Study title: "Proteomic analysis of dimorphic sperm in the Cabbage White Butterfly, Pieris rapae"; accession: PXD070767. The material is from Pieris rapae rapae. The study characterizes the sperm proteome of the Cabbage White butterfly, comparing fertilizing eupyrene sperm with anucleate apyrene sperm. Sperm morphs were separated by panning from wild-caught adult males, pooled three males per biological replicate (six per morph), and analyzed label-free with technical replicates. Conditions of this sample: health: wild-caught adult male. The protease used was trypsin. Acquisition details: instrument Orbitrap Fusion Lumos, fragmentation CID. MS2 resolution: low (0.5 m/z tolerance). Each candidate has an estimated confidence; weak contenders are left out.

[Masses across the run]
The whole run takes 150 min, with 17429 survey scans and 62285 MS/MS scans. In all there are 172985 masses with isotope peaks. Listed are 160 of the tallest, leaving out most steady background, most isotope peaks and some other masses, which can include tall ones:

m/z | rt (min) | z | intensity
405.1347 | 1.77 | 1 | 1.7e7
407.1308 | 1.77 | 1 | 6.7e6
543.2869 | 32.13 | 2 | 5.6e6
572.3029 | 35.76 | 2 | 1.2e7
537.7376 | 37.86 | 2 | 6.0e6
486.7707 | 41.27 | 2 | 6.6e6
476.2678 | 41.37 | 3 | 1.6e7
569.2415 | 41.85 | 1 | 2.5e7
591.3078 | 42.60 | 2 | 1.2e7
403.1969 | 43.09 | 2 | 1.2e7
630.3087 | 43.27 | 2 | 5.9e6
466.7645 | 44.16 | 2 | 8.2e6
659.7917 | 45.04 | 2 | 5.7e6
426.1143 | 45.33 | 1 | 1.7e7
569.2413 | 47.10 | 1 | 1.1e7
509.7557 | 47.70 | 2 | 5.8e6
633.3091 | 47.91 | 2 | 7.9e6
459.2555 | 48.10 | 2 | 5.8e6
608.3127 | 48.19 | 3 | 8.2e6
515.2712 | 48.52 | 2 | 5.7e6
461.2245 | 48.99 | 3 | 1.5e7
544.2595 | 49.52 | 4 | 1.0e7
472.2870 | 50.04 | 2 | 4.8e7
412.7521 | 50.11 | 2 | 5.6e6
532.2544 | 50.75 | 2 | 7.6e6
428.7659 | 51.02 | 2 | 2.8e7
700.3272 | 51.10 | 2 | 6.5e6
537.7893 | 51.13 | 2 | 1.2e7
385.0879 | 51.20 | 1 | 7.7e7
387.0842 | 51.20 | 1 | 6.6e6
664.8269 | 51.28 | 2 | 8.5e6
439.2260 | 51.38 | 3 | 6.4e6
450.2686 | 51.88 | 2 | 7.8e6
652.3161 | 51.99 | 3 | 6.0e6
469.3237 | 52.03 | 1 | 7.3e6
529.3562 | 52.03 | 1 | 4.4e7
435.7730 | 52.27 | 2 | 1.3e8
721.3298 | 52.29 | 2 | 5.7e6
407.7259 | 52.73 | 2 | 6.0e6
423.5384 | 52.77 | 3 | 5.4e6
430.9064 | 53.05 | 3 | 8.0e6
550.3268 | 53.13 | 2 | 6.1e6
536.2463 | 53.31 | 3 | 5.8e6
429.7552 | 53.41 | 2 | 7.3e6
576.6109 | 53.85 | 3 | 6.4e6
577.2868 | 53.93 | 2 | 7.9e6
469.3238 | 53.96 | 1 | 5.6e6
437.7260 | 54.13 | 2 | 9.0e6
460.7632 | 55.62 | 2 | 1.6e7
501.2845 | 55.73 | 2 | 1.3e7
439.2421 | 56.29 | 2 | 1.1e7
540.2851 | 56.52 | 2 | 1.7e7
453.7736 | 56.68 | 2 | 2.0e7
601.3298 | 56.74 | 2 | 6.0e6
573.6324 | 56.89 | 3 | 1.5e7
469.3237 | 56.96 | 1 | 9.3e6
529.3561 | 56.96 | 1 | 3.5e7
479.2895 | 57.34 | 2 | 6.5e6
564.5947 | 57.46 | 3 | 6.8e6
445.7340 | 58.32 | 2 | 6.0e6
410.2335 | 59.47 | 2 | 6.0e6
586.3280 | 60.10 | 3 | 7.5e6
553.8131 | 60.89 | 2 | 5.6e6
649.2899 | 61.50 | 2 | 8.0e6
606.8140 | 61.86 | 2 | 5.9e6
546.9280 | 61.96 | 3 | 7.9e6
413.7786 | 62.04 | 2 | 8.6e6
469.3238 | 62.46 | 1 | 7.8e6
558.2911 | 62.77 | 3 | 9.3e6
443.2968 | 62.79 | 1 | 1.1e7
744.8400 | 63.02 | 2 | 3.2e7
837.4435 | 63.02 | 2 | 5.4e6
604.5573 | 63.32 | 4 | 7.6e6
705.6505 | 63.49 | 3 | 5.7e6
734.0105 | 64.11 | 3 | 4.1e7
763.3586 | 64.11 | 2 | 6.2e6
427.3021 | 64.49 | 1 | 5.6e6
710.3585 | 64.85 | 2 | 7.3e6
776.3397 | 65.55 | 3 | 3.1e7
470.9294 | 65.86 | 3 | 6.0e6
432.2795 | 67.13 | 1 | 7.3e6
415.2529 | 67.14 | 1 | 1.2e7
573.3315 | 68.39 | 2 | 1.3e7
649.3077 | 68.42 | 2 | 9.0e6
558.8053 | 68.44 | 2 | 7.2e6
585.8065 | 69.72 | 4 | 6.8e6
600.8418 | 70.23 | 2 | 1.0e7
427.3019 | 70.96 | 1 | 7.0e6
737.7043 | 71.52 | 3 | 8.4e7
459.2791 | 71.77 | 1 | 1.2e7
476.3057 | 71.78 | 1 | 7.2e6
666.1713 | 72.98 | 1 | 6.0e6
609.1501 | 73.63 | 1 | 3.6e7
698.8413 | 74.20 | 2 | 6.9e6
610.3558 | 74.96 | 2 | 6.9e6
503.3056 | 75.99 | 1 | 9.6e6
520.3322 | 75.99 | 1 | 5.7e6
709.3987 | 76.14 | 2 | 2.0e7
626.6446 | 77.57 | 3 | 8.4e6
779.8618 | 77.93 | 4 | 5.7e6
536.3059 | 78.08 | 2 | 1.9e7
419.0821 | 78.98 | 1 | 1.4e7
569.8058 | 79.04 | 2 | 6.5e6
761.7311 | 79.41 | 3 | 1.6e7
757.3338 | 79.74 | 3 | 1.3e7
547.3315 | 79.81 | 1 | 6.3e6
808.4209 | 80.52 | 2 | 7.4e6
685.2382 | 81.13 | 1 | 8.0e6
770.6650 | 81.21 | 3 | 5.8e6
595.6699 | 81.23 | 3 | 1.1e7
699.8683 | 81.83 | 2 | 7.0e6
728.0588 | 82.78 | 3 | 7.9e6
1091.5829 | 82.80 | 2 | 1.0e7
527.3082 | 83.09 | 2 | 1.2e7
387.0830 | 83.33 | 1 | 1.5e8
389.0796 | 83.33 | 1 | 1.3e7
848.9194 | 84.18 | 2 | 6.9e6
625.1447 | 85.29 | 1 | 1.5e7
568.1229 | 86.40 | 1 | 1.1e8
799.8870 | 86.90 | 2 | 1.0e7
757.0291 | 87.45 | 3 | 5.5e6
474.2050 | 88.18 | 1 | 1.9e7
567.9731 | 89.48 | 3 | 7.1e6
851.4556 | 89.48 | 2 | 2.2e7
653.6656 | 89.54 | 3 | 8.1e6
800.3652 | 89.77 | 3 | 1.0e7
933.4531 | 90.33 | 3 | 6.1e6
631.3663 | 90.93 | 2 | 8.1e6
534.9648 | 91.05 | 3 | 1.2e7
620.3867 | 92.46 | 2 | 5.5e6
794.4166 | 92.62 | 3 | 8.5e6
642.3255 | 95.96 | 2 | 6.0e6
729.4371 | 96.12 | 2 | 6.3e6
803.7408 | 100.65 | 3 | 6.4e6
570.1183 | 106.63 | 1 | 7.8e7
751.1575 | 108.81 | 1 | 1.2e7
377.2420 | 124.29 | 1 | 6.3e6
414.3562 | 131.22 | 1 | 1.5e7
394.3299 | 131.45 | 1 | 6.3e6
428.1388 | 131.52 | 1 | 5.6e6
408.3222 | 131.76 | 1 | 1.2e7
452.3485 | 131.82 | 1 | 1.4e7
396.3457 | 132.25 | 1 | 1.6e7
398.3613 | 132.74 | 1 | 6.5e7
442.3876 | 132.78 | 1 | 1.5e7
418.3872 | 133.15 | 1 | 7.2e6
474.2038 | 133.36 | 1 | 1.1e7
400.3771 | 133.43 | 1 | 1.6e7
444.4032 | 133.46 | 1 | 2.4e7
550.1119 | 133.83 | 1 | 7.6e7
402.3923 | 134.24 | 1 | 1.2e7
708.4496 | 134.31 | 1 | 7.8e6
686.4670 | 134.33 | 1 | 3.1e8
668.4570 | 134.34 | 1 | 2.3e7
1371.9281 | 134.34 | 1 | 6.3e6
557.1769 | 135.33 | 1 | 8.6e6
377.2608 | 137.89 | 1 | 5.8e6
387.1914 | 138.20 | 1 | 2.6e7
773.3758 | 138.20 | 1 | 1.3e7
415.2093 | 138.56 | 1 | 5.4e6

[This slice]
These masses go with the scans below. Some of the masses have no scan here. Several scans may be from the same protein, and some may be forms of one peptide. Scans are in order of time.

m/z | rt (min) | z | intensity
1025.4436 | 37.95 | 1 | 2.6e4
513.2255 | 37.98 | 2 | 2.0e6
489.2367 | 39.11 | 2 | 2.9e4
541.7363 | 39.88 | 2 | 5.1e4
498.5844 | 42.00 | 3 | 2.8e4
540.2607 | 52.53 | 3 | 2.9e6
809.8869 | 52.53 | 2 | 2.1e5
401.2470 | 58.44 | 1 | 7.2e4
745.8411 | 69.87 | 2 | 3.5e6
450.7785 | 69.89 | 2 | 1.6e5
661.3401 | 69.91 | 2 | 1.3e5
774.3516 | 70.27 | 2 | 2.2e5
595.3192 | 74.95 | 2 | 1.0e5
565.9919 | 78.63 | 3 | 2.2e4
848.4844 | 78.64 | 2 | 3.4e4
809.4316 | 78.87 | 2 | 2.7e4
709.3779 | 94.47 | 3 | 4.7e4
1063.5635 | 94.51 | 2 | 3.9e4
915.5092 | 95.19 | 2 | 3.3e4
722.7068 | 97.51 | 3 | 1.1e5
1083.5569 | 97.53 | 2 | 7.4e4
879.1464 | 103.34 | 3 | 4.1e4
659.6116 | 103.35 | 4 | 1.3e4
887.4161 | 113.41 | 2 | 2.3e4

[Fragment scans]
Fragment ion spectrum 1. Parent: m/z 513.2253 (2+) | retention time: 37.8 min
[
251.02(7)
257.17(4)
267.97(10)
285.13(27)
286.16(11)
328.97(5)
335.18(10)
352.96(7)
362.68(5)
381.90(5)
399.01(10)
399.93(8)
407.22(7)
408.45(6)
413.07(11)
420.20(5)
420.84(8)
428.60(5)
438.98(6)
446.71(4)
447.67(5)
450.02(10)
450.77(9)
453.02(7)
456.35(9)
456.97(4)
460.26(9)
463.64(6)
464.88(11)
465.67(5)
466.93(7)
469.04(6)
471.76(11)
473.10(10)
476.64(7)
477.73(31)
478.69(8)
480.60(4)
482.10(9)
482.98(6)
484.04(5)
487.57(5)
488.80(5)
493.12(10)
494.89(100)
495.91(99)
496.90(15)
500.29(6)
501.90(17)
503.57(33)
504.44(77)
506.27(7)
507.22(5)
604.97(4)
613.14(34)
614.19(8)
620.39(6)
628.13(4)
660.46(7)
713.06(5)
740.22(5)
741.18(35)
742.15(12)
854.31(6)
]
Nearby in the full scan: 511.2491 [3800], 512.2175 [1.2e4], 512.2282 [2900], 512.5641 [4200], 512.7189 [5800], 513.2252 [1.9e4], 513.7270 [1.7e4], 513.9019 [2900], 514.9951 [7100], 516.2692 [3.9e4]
Candidates:
1. NGLQYDC(+57.02)R (very high, 99%)
From: Uncharacterized protein (PMACD_LOCUS2905, A0A821NUR2, Pieris macdunnoughi)
Interpreted peaks: [(257.17, "a3"), (267.97, "b3-NH3"), (285.13, "b3"), (335.18, "y2"), (413.07, "b4"), (450.02, "y3"), (456.35, "y7++"), (504.44, "prec-H2O++"), (613.14, "y4"), (614.19, "y4 iso1"), (741.18, "y5"), (742.15, "y5 iso1"), (854.31, "y6")]

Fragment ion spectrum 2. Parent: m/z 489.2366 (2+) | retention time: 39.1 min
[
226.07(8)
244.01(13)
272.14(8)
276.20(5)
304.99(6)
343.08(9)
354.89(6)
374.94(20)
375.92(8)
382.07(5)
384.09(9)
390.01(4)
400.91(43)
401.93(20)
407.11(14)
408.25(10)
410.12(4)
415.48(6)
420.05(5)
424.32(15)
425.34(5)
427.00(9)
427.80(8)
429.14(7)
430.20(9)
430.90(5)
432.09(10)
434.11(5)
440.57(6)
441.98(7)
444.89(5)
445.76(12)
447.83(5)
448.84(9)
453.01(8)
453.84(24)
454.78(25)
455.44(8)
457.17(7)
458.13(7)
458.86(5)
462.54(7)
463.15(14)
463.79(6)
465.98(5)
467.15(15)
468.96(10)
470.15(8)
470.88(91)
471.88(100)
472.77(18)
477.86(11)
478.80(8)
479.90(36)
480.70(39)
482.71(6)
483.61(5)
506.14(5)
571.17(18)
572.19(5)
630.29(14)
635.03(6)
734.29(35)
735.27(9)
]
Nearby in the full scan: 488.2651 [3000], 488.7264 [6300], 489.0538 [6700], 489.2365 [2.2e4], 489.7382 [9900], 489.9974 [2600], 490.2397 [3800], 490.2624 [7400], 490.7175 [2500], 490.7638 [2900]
Candidates:
1. NEYVEAPR (very high, 99%)
From: Carboxypeptidase (A0A220K8I1, Pieris rapae)
Interpreted peaks: [(226.07, "b2-H2O"), (244.01, "b2"), (272.14, "y2"), (343.08, "y3"), (390.01, "b3-NH3"), (407.11, "b3"), (479.90, "prec-H2O++"), (506.14, "b4"), (571.17, "y5"), (572.19, "y5 iso1"), (734.29, "y6"), (735.27, "y6 iso1")]

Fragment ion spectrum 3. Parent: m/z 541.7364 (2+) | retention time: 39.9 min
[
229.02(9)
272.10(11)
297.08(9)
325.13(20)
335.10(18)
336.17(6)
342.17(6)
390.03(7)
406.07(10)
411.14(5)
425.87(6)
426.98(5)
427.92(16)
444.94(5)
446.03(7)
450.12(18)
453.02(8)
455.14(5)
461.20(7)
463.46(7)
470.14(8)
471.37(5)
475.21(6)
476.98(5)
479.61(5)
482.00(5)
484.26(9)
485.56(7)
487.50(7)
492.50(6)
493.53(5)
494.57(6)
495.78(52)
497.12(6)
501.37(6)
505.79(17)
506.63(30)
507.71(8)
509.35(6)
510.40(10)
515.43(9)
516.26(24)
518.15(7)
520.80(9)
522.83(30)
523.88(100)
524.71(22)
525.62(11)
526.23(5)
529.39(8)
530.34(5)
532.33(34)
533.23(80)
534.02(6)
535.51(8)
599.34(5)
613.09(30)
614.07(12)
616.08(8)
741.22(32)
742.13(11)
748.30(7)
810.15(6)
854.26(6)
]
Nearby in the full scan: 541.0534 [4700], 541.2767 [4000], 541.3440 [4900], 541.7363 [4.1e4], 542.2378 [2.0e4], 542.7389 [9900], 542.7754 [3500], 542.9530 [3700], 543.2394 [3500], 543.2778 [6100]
Relative to scan 1, the neutral mass is about 57.02 Da heavier. Recurring here: scan 1's y2, y3, y4, y5 and y6. Shifted by that mass: that scan's b3 to 342.17, b4 to 470.14.
Candidates:
1. (+57.02)-NGLQYDC(+57.02)R (low, 60%)
From: Uncharacterized protein (PMACD_LOCUS2905, A0A821NUR2, Pieris macdunnoughi), if the peptide is right
Interpreted peaks: [(229.02, "b2"), (325.13, "b3-NH3"), (335.10, "y2"), (342.17, "b3"), (427.92, "y6++"), (450.12, "y3"), (470.14, "b4"), (532.33, "prec-H2O++"), (613.09, "y4"), (614.07, "y4 iso1"), (741.22, "y5"), (742.13, "y5 iso1"), (748.30, "b6"), (854.26, "y6")]

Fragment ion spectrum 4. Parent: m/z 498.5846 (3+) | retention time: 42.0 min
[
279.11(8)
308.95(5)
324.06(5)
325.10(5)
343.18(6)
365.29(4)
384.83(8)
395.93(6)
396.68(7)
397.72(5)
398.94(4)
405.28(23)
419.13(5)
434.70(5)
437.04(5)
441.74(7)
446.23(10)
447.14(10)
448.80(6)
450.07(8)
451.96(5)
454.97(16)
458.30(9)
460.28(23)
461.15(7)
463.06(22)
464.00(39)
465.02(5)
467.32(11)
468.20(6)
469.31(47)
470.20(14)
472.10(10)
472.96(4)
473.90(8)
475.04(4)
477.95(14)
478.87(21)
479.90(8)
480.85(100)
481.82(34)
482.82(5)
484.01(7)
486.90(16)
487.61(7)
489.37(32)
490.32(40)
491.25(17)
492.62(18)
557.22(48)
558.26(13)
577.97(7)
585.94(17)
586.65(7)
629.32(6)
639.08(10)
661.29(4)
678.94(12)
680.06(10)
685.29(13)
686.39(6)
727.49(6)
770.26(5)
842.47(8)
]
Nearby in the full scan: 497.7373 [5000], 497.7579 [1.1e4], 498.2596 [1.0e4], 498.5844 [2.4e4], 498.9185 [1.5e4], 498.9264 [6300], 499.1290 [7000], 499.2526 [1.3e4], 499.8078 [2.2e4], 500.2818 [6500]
Candidates:
1. AGHMVPSEQPEIAK (high, 90%)
From: Carboxypeptidase (A0A220K8I1, Pieris rapae)
Interpreted peaks: [(405.28, "b8++"), (460.28, "y4"), (461.15, "y4 iso1"), (469.31, "b9++"), (492.62, "prec-H2O+++"), (557.22, "y5"), (558.26, "y5 iso1"), (639.08, "b12++"), (685.29, "y6"), (686.39, "y6 iso1")]

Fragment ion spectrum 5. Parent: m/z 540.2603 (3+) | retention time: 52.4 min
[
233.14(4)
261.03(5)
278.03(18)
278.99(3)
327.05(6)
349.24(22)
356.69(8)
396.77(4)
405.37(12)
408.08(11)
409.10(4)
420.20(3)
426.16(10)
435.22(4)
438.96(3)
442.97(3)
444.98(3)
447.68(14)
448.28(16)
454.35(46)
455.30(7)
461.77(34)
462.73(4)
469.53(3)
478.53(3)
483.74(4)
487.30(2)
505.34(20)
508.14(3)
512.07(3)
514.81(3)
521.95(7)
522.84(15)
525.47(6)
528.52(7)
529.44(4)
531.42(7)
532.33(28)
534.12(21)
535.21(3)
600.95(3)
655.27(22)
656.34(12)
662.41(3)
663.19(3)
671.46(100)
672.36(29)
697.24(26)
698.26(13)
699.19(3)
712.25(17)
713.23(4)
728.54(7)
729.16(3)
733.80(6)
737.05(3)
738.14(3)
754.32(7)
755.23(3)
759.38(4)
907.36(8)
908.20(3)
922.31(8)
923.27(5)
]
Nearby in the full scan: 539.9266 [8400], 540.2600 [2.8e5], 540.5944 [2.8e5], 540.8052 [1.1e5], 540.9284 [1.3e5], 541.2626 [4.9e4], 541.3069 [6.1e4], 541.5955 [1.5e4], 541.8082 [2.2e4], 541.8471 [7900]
Candidates:
1. YNPHAEPLYNIC(+57.02)K (very high, 99%)
From: Uncharacterized protein (PMACD_LOCUS2905, A0A821NUR2, Pieris macdunnoughi)
Interpreted peaks: [(261.03, "b2-NH3"), (278.03, "b2"), (349.24, "y5++"), (356.69, "b6++"), (405.37, "b7++"), (420.20, "y3"), (454.35, "y7++"), (461.77, "b8++"), (512.07, "b4"), (671.46, "y11++"), (697.24, "y5"), (698.26, "y5 iso1"), (712.25, "b6"), (713.23, "b6 iso1"), (907.36, "y7"), (908.20, "y7 iso1"), (922.31, "b8"), (923.27, "b8 iso1")]

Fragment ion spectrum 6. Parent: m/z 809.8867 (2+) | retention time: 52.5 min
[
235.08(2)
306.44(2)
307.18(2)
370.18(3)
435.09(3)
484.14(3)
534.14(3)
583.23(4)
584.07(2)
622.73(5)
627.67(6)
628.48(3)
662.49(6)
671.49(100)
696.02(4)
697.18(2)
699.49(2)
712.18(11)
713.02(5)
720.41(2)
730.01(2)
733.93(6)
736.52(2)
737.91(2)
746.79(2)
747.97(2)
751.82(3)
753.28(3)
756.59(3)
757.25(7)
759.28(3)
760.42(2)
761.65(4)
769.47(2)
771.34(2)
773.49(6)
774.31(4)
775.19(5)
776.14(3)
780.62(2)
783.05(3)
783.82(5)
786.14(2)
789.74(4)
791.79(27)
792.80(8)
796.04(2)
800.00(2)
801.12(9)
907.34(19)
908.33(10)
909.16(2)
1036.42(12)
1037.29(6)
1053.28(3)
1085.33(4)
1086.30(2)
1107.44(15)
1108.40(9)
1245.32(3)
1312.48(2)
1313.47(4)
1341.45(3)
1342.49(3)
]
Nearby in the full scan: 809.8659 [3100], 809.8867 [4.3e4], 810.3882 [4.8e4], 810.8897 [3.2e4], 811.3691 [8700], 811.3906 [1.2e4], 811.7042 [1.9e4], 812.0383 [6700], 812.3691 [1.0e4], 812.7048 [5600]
Same neutral mass as scan 5, at another charge and at about the same time. The peaks in common include that scan's b6, y7 and y11++.
Candidates:
1. YNPHAEPLYNIC(+57.02)K (very high, 99%)
From: Uncharacterized protein (PMACD_LOCUS2905, A0A821NUR2, Pieris macdunnoughi)
Interpreted peaks: [(484.14, "a4"), (534.14, "y4"), (583.23, "b5"), (584.07, "b5 iso1"), (622.73, "y10++"), (671.49, "y11++"), (712.18, "b6"), (713.02, "b6 iso1"), (801.12, "prec-H2O++"), (907.34, "y7"), (908.33, "y7 iso1"), (1036.42, "y8"), (1037.29, "y8 iso1"), (1085.33, "b9"), (1086.30, "b9 iso1"), (1107.44, "y9"), (1108.40, "y9 iso1"), (1312.48, "b11")]

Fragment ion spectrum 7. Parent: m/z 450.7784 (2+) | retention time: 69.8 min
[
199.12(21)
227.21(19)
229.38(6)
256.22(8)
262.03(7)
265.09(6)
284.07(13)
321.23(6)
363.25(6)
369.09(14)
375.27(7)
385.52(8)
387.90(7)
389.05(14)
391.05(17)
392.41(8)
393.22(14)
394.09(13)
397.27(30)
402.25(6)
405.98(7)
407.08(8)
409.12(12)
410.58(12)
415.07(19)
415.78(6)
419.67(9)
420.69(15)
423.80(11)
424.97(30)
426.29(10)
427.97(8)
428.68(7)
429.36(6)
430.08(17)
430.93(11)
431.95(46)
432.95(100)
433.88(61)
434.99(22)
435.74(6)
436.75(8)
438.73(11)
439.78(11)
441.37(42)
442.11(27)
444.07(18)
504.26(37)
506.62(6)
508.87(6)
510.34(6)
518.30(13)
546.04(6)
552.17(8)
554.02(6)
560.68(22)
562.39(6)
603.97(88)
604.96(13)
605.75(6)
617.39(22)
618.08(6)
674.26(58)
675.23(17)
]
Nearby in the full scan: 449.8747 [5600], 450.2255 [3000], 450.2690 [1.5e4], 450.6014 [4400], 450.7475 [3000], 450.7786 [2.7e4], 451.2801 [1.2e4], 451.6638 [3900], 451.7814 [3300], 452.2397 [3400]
Candidates:
1. ILGLLESR (very high, 99%)
From: a variant or close relative of Carboxypeptidase (A0A220K8I1, Pieris rapae)
Interpreted peaks: [(199.12, "a2"), (227.21, "b2"), (256.22, "a3"), (262.03, "y2"), (284.07, "b3"), (391.05, "y3"), (397.27, "b4"), (441.37, "prec-H2O++"), (504.26, "y4"), (510.34, "b5"), (617.39, "y5"), (674.26, "y6"), (675.23, "y6 iso1")]

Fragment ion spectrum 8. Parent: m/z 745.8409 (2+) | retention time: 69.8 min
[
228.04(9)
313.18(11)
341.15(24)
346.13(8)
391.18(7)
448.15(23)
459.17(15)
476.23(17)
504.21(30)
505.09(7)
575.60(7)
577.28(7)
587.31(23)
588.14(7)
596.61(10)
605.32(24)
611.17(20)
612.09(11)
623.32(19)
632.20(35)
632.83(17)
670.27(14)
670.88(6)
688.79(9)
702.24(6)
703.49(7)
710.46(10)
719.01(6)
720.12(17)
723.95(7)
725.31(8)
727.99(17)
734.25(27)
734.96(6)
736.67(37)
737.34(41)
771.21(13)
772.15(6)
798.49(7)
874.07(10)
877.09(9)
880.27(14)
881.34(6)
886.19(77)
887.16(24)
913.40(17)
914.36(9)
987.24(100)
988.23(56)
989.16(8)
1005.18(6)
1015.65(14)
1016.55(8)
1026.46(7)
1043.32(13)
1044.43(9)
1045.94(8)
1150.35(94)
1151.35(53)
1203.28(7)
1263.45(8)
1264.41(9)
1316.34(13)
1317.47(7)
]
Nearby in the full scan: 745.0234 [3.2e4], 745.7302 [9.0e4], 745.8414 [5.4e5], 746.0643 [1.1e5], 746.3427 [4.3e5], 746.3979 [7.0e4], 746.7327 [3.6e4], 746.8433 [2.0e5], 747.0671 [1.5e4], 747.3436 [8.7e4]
Candidates:
1. GGILYTDC(+57.02)YC(+57.02)LR (very high, 99%)
From: Uncharacterized protein (PMACD_LOCUS2905, A0A821NUR2, Pieris macdunnoughi)
Interpreted peaks: [(228.04, "b3"), (313.18, "a4"), (341.15, "b4"), (448.15, "y3"), (476.23, "a5"), (504.21, "b5"), (505.09, "b5 iso1"), (575.60, "y8++"), (577.28, "a6"), (587.31, "b6-H2O"), (588.14, "b6-H2O iso1"), (605.32, "b6"), (611.17, "y4"), (623.32, "y9-H2O++"), (632.20, "y9++"), (688.79, "y10++"), (702.24, "b7-H2O"), (720.12, "b7"), (736.67, "prec-H2O++"), (771.21, "y5"), (772.15, "y5 iso1"), (880.27, "b8"), (881.34, "b8 iso1"), (886.19, "y6"), (887.16, "y6 iso1"), (987.24, "y7"), (988.23, "y7 iso1"), (1043.32, "b9"), (1044.43, "b9 iso1"), (1150.35, "y8"), (1151.35, "y8 iso1"), (1203.28, "b10"), (1263.45, "y9"), (1316.34, "b11"), (1317.47, "b11 iso1")]

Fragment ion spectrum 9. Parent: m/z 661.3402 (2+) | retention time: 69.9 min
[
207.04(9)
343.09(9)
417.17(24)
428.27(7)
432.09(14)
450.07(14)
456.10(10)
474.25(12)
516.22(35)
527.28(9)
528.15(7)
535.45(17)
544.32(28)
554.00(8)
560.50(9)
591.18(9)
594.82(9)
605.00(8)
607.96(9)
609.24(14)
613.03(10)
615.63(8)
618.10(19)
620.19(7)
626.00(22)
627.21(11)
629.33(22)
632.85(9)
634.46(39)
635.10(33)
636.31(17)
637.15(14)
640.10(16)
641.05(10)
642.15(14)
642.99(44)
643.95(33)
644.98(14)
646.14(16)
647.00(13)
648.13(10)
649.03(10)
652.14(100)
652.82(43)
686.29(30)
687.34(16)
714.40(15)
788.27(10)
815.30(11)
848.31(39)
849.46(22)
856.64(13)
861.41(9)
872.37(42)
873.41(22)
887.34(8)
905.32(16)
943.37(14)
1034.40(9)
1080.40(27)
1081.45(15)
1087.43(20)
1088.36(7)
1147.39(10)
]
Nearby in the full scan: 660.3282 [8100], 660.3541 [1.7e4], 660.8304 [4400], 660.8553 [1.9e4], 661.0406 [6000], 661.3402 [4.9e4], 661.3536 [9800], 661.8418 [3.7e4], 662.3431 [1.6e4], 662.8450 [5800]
Candidates:
1. SFGSAGEGLVELR (very high, 99%)
From: Prohibitin (PIBRA_LOCUS247, A0A9P0WV29, Pieris brassicae)
Interpreted peaks: [(207.04, "a2"), (417.17, "y3"), (432.09, "b5-H2O"), (450.07, "b5"), (516.22, "y4"), (544.32, "y11++"), (618.10, "b7-H2O or y12++"), (629.33, "y5"), (652.14, "prec-H2O++"), (686.29, "y6"), (687.34, "y6 iso1"), (788.27, "b9-H2O"), (815.30, "y7"), (872.37, "y8"), (873.41, "y8 iso1"), (887.34, "b10-H2O"), (905.32, "b10"), (943.37, "y9"), (1034.40, "b11"), (1087.43, "y11"), (1088.36, "y11 iso1"), (1147.39, "b12")]

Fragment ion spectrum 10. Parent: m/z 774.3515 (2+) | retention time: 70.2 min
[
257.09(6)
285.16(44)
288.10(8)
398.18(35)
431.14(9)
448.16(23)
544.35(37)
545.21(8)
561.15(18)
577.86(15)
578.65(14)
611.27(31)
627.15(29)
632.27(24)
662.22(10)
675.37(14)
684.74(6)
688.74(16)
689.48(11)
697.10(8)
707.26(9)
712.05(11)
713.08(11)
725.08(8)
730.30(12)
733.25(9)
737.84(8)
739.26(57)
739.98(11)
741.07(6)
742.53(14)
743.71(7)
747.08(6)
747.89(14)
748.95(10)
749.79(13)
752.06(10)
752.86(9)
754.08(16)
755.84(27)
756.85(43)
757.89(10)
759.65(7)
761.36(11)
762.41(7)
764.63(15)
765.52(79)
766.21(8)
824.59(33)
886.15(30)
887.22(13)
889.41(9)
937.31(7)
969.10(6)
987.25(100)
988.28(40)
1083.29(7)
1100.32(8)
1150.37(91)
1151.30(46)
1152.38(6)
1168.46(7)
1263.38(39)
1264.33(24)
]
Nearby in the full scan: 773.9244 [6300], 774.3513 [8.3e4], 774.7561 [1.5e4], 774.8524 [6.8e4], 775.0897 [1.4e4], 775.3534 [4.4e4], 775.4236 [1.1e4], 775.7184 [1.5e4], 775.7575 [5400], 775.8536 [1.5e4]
Compared with scan 8, the neutral mass is about 57.02 Da heavier. Shared peaks include that scan's y3, y4, y6, y7, y8, y9, y9++ and y10++. Moved by the same mass: that scan's b3 to 285.16, b4 to 398.18, b5 to 561.15, b6 to 662.22, b8 to 937.31.
Candidates:
1. (+57.02)-GGILYTDC(+57.02)YC(+57.02)LR (moderate, 70%)
From: Uncharacterized protein (PMACD_LOCUS2905, A0A821NUR2, Pieris macdunnoughi), if the peptide is right
Interpreted peaks: [(257.09, "a3"), (285.16, "b3"), (288.10, "y2"), (398.18, "b4"), (431.14, "y3-NH3"), (448.16, "y3"), (561.15, "b5"), (611.27, "y4"), (632.27, "y9++"), (662.22, "b6"), (688.74, "y10++"), (765.52, "prec-H2O++"), (886.15, "y6"), (887.22, "y6 iso1"), (937.31, "b8"), (987.25, "y7"), (988.28, "y7 iso1"), (1083.29, "b9-NH3"), (1100.32, "b9"), (1150.37, "y8"), (1151.30, "y8 iso1"), (1263.38, "y9"), (1264.33, "y9 iso1")]

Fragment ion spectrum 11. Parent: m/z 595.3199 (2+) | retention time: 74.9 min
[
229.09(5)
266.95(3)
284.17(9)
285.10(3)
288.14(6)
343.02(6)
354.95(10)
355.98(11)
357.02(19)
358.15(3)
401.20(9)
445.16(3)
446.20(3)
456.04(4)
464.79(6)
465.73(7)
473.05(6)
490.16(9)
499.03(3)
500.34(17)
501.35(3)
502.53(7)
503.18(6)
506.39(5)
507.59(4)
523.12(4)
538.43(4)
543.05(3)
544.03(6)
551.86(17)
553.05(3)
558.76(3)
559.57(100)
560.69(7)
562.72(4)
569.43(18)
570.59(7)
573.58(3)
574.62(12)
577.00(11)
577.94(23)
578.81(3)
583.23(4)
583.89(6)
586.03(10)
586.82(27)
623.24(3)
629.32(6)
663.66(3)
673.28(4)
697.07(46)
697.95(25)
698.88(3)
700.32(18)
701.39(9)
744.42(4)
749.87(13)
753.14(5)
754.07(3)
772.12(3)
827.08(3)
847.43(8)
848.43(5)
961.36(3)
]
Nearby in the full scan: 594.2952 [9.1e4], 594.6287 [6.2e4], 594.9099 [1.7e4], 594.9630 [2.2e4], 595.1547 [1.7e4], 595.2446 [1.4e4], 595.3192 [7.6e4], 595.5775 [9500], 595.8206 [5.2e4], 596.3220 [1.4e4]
Candidates:
1. NGGNFAEVLLR (very high, 99%)
From: Carboxypeptidase (A0A220K8I1, Pieris rapae)
Interpreted peaks: [(229.09, "b3"), (288.14, "y2"), (343.02, "b4"), (401.20, "y3"), (473.05, "b5-NH3"), (490.16, "b5"), (500.34, "y4"), (501.35, "y4 iso1"), (586.03, "prec-H2O++"), (629.32, "y5"), (673.28, "b7-NH3"), (700.32, "y6"), (701.39, "y6 iso1"), (847.43, "y7")]

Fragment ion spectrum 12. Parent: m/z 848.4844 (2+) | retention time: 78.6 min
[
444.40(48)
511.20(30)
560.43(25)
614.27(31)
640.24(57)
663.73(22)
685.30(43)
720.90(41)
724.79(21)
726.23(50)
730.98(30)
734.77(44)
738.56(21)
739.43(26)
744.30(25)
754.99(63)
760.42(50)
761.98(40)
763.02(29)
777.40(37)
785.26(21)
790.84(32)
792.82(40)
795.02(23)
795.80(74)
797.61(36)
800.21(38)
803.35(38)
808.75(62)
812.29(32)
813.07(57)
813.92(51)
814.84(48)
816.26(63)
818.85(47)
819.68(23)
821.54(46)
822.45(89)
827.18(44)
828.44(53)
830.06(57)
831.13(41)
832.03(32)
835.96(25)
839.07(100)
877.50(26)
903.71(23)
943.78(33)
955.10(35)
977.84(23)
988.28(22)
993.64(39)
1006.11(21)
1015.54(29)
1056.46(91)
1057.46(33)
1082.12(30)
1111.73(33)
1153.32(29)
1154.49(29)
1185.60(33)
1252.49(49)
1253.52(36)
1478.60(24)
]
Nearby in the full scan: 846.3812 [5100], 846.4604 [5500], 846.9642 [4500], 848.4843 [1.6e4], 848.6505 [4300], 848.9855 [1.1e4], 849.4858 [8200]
Candidates:
1. AAIIAAEGDAQAAVLLAK (very high, 99%)
From: Prohibitin (PIBRA_LOCUS247, A0A9P0WV29, Pieris brassicae)
Interpreted peaks: [(511.20, "b6"), (614.27, "y6"), (640.24, "b7"), (685.30, "y7"), (720.90, "y15++"), (777.40, "y16++"), (812.29, "b9"), (813.07, "y17++"), (839.07, "prec-H2O++"), (1056.46, "y11"), (1057.46, "y11 iso1"), (1153.32, "b13"), (1185.60, "y12"), (1252.49, "b14"), (1253.52, "b14 iso1"), (1478.60, "b16")]

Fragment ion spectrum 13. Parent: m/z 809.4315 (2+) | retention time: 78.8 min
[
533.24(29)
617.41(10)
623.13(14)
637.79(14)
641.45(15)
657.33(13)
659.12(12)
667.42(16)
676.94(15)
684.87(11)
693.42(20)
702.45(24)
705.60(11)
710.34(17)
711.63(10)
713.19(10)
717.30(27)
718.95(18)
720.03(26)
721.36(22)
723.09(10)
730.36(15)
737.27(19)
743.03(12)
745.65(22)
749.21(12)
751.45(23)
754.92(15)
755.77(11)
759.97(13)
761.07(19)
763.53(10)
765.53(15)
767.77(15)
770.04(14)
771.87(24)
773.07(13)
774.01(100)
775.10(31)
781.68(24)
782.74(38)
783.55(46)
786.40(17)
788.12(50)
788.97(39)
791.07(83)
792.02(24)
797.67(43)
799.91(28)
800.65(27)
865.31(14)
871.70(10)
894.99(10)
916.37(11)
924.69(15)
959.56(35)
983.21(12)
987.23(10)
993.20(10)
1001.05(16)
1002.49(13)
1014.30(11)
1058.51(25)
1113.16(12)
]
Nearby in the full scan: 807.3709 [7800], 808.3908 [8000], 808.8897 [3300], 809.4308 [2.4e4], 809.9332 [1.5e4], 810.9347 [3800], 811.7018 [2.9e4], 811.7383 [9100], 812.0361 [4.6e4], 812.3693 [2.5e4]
Candidates:
1. TIEDTVIEAIKEEK (low, 50%)
From: Carboxypeptidase (A0A220K8I1, Pieris rapae), if the peptide is right
Interpreted peaks: [(533.24, "y4"), (659.12, "b6"), (717.30, "y6"), (800.65, "prec-H2O++"), (959.56, "y8"), (1058.51, "y9")]

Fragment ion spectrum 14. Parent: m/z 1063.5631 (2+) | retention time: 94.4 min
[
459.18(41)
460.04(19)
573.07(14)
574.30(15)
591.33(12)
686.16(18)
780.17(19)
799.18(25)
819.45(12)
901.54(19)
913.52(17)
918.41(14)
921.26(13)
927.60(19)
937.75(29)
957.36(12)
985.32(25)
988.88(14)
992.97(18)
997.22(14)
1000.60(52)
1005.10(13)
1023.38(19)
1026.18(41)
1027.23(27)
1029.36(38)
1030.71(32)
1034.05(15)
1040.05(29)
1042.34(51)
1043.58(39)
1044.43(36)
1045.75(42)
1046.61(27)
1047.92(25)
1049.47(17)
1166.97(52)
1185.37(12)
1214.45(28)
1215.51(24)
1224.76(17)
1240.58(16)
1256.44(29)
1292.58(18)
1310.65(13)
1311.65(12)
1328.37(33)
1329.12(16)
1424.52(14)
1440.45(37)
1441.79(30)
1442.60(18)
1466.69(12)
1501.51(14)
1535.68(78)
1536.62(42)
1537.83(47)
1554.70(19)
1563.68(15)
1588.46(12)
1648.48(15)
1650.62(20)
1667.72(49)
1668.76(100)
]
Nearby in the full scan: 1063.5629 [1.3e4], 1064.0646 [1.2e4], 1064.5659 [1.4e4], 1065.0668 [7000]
Candidates:
1. NVTYLPQGQNVLLNLPTQN (high, 90%)
From: Prohibitin (PIBRA_LOCUS247, A0A9P0WV29, Pieris brassicae)
Interpreted peaks: [(459.18, "y4"), (573.07, "b5-H2O"), (574.30, "b5-NH3"), (591.33, "b5"), (686.16, "y6"), (799.18, "y7 or b7-NH3"), (1214.45, "b11"), (1215.51, "b11 iso1"), (1292.58, "y12-H2O"), (1310.65, "y12"), (1311.65, "y12 iso1"), (1440.45, "b13"), (1535.68, "y14"), (1536.62, "y14 iso1"), (1554.70, "b14"), (1650.62, "b15-NH3"), (1667.72, "b15")]

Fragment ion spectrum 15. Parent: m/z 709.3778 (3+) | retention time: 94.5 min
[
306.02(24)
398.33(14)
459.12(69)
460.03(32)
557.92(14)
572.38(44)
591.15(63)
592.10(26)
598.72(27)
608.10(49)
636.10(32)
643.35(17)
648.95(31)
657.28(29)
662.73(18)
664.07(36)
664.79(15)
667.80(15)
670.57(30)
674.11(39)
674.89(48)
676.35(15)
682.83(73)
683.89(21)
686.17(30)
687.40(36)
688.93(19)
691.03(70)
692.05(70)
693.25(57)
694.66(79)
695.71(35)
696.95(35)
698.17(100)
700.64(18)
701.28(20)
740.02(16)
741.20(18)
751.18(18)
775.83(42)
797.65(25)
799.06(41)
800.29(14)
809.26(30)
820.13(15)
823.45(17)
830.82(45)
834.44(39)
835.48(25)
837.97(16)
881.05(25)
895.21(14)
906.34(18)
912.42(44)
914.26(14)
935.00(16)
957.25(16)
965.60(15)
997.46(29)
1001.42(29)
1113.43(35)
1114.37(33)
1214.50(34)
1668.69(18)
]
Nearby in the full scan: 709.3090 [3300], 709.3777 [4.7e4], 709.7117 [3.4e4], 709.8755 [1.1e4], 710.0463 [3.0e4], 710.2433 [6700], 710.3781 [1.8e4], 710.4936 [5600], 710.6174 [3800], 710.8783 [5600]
Same neutral mass as scan 14, at another charge and at about the same time. Recurring here: that scan's b5, b11, y4 and y6.
Candidates:
1. NVTYLPQGQNVLLNLPTQN (high, 90%)
From: Prohibitin (PIBRA_LOCUS247, A0A9P0WV29, Pieris brassicae)
Interpreted peaks: [(459.12, "y4"), (572.38, "y5"), (591.15, "b5"), (592.10, "b5 iso1"), (598.72, "b11-H2O++"), (608.10, "b11++"), (664.07, "b12++"), (686.17, "y6"), (834.44, "b15++"), (912.42, "y8"), (997.46, "b18++"), (1001.42, "b9"), (1214.50, "b11")]

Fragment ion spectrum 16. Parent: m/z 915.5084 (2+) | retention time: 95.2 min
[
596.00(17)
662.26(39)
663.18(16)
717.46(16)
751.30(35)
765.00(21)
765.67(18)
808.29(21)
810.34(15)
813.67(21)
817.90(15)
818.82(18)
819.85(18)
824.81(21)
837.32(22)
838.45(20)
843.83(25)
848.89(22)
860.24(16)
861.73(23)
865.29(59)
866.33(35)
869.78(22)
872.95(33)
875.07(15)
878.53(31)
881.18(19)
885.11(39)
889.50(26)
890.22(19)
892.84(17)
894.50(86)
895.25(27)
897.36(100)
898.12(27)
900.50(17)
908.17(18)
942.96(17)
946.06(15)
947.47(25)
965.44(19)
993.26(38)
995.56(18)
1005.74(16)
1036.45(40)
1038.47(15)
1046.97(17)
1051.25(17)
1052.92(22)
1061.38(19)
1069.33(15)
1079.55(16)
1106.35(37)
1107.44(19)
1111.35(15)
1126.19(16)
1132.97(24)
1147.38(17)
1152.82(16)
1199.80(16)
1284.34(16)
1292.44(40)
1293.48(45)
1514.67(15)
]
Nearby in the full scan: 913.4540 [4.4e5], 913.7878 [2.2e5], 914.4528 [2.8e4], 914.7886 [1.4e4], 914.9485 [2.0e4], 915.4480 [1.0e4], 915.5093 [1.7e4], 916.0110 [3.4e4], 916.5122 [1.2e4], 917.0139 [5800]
Candidates:
1. TPLIIWLQGGPGYSSLK (high, 90%)
From: Carboxypeptidase (A0A220K8I1, Pieris rapae)
Interpreted peaks: [(751.30, "y7"), (808.29, "y8"), (837.32, "b7"), (865.29, "y9"), (866.33, "y9 iso1"), (947.47, "b8-H2O"), (965.44, "b8"), (993.26, "y10"), (1061.38, "b10-H2O"), (1079.55, "b10"), (1106.35, "y11"), (1107.44, "y11 iso1"), (1292.44, "y12")]

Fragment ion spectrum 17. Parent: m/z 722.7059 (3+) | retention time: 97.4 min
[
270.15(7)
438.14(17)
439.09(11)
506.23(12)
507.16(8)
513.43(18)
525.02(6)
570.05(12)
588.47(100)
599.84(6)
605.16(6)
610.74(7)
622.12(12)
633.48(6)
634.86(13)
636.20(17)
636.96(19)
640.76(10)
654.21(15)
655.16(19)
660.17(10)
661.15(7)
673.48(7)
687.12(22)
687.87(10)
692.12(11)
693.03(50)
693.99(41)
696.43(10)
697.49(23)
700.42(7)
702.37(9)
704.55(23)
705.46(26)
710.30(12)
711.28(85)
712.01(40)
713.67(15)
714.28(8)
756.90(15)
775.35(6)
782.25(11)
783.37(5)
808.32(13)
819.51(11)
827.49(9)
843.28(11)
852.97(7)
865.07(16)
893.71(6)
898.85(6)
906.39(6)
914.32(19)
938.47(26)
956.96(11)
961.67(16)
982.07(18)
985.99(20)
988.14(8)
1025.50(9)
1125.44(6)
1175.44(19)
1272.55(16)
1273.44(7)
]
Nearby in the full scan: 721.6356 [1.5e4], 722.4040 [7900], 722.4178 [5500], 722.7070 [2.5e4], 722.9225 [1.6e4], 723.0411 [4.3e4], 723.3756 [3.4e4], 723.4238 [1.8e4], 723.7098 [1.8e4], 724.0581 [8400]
Candidates:
1. VFPELQEAPLFIAGESYAGK (moderate, 65%)
2. IFPELQEAPLFVAGESYAGK (very low, 25%)
From: Carboxypeptidase (A0A220K8I1, Pieris rapae), if the peptide is right
Interpreted peaks (first sequence): [(438.14, "y4"), (525.02, "y5"), (636.20, "b11++ or y6-H2O"), (654.21, "y6"), (693.03, "b12++"), (696.43, "b6-H2O"), (711.28, "y7"), (714.28, "b6"), (756.90, "b14++"), (782.25, "y8"), (783.37, "y8 iso1"), (843.28, "b7"), (865.07, "b16++"), (914.32, "b8"), (982.07, "b18++")]

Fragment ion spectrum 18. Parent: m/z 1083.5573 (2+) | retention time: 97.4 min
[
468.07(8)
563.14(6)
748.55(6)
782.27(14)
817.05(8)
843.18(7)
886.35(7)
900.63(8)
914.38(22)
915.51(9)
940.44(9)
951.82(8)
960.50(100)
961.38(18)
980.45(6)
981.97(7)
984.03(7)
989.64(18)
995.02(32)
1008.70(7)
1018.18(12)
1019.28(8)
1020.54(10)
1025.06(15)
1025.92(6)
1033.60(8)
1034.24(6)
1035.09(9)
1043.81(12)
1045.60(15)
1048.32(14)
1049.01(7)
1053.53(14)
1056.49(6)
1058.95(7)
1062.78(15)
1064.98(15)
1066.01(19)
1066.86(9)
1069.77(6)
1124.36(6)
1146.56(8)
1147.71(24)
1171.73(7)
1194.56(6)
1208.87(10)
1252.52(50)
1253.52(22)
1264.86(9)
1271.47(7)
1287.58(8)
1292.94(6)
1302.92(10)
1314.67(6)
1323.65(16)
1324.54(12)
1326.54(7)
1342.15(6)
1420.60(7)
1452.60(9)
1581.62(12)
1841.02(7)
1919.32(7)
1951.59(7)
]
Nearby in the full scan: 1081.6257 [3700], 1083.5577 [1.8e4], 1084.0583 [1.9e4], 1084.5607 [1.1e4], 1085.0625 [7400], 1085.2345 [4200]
Candidates:
1. VFPELQEAPLFIAGESYAGK (high, 90%)
From: Carboxypeptidase (A0A220K8I1, Pieris rapae)
Interpreted peaks: [(782.27, "y8"), (843.18, "b7"), (886.35, "a8"), (914.38, "b8"), (915.51, "b8 iso1"), (960.50, "y18++"), (1025.06, "y19-H2O++"), (1034.24, "y19++"), (1124.36, "b10"), (1252.52, "y12"), (1271.47, "b11"), (1323.65, "y13"), (1324.54, "y13 iso1"), (1452.60, "y14")]

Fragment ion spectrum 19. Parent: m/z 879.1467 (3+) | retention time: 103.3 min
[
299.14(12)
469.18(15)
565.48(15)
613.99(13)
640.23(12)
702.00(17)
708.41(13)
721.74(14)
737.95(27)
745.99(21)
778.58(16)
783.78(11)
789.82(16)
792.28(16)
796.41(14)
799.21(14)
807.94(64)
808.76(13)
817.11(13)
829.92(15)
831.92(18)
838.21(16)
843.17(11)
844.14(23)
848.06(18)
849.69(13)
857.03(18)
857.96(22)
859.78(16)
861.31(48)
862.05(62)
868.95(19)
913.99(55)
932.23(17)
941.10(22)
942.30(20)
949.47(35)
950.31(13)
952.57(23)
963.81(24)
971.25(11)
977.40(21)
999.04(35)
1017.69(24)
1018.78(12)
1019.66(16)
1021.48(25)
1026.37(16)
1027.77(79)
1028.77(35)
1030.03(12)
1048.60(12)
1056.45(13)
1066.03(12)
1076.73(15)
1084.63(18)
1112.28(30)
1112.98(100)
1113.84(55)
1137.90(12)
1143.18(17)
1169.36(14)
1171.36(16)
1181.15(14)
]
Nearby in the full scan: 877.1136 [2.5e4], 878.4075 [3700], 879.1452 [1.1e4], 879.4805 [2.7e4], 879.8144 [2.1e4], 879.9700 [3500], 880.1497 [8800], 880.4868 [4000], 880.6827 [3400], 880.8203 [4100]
Candidates:
1. IGQLGLGVALVGGVVNSALYNVDGGHR (high, 90%)
From: Prohibitin (PIBRA_LOCUS247, A0A9P0WV29, Pieris brassicae)
Interpreted peaks: [(299.14, "b3"), (469.18, "b5"), (640.23, "y6"), (807.94, "y16++"), (913.99, "y18++"), (949.47, "y19++"), (999.04, "y20++ or b21++"), (1021.48, "b11"), (1027.77, "y21++"), (1112.98, "y23++"), (1169.36, "y24++")]

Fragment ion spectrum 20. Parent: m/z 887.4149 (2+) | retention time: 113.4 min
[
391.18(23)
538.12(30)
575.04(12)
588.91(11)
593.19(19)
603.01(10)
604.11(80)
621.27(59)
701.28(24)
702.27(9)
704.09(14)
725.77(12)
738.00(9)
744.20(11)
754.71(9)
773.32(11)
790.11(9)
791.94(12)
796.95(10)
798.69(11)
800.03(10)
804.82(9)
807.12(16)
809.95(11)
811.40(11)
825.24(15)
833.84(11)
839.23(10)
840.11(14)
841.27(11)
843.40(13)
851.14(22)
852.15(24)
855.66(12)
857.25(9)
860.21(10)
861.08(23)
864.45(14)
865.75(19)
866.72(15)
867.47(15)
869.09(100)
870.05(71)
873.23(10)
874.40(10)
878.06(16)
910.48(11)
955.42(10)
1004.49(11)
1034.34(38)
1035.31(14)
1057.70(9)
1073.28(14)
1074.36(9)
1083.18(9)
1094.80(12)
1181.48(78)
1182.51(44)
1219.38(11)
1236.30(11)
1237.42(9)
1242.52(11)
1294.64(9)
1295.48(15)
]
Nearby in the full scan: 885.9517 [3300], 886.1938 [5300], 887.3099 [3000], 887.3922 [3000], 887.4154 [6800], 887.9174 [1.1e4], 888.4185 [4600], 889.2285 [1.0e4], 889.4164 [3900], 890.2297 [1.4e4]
Candidates:
1. YDSNLFFWYFPFK (low, 45%)
From: a variant or close relative of Carboxypeptidase (A0A220K8I1, Pieris rapae), if the peptide is right
Interpreted peaks: [(391.18, "y3"), (538.12, "y4"), (593.19, "b5"), (701.28, "y5"), (702.27, "y5 iso1"), (1034.34, "y7"), (1035.31, "y7 iso1"), (1181.48, "y8"), (1182.51, "y8 iso1"), (1219.38, "b9-NH3"), (1294.64, "y9")]

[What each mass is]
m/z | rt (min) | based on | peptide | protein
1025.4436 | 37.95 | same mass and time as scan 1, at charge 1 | NGLQYDC(+57.02)R | Uncharacterized protein (A0A821NUR2)
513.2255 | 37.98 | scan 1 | NGLQYDC(+57.02)R | Uncharacterized protein (A0A821NUR2)
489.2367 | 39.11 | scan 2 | NEYVEAPR | Carboxypeptidase (A0A220K8I1)
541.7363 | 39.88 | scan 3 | (+57.02)-NGLQYDC(+57.02)R (uncertain) | Uncharacterized protein (A0A821NUR2), if the peptide is right
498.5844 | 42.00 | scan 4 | AGHMVPSEQPEIAK | Carboxypeptidase (A0A220K8I1)
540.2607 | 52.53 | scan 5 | YNPHAEPLYNIC(+57.02)K | Uncharacterized protein (A0A821NUR2)
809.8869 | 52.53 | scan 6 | YNPHAEPLYNIC(+57.02)K | Uncharacterized protein (A0A821NUR2)
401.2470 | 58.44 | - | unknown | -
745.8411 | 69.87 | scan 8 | GGILYTDC(+57.02)YC(+57.02)LR | Uncharacterized protein (A0A821NUR2)
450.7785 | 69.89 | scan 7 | ILGLLESR | a variant or close relative of Carboxypeptidase (A0A220K8I1)
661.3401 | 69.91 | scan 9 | SFGSAGEGLVELR | Prohibitin (A0A9P0WV29)
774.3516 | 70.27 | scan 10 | (+57.02)-GGILYTDC(+57.02)YC(+57.02)LR (uncertain) | Uncharacterized protein (A0A821NUR2), if the peptide is right
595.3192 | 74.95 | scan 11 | NGGNFAEVLLR | Carboxypeptidase (A0A220K8I1)
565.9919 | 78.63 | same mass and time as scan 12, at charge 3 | AAIIAAEGDAQAAVLLAK | Prohibitin (A0A9P0WV29)
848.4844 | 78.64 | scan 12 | AAIIAAEGDAQAAVLLAK | Prohibitin (A0A9P0WV29)
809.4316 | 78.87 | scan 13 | TIEDTVIEAIKEEK (uncertain) | Carboxypeptidase (A0A220K8I1), if the peptide is right
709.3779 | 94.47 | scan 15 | NVTYLPQGQNVLLNLPTQN | Prohibitin (A0A9P0WV29)
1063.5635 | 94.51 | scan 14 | NVTYLPQGQNVLLNLPTQN | Prohibitin (A0A9P0WV29)
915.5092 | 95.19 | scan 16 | TPLIIWLQGGPGYSSLK | Carboxypeptidase (A0A220K8I1)
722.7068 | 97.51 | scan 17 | VFPELQEAPLFIAGESYAGK (uncertain) | Carboxypeptidase (A0A220K8I1), if the peptide is right
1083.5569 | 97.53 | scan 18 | VFPELQEAPLFIAGESYAGK | Carboxypeptidase (A0A220K8I1)
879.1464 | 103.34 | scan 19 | IGQLGLGVALVGGVVNSALYNVDGGHR | Prohibitin (A0A9P0WV29)
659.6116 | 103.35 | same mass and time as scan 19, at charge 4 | IGQLGLGVALVGGVVNSALYNVDGGHR | Prohibitin (A0A9P0WV29)
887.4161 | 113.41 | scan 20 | YDSNLFFWYFPFK (only a guess) | a variant or close relative of Carboxypeptidase (A0A220K8I1), if the peptide is right

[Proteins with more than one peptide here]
- Scans 1, 5, 6 and 8: 3 peptides of Uncharacterized protein (PMACD_LOCUS2905, A0A821NUR2, Pieris macdunnoughi). These scans cover residues 19-30, 32-39 and 69-81 of its 87 residues. Scans 3 and 10 may belong here too.
- Scans 2, 4, 7, 11, 16 and 18: 6 peptides of Carboxypeptidase (A0A220K8I1, Pieris rapae) or of its close relatives. Scans 13, 17 and 20 may belong here too.
- Scans 9, 12, 14, 15 and 19: 4 peptides of Prohibitin (PIBRA_LOCUS247, A0A9P0WV29, Pieris brassicae). These scans cover residues 19-45, 219-249 and 266-284 of its 284 residues.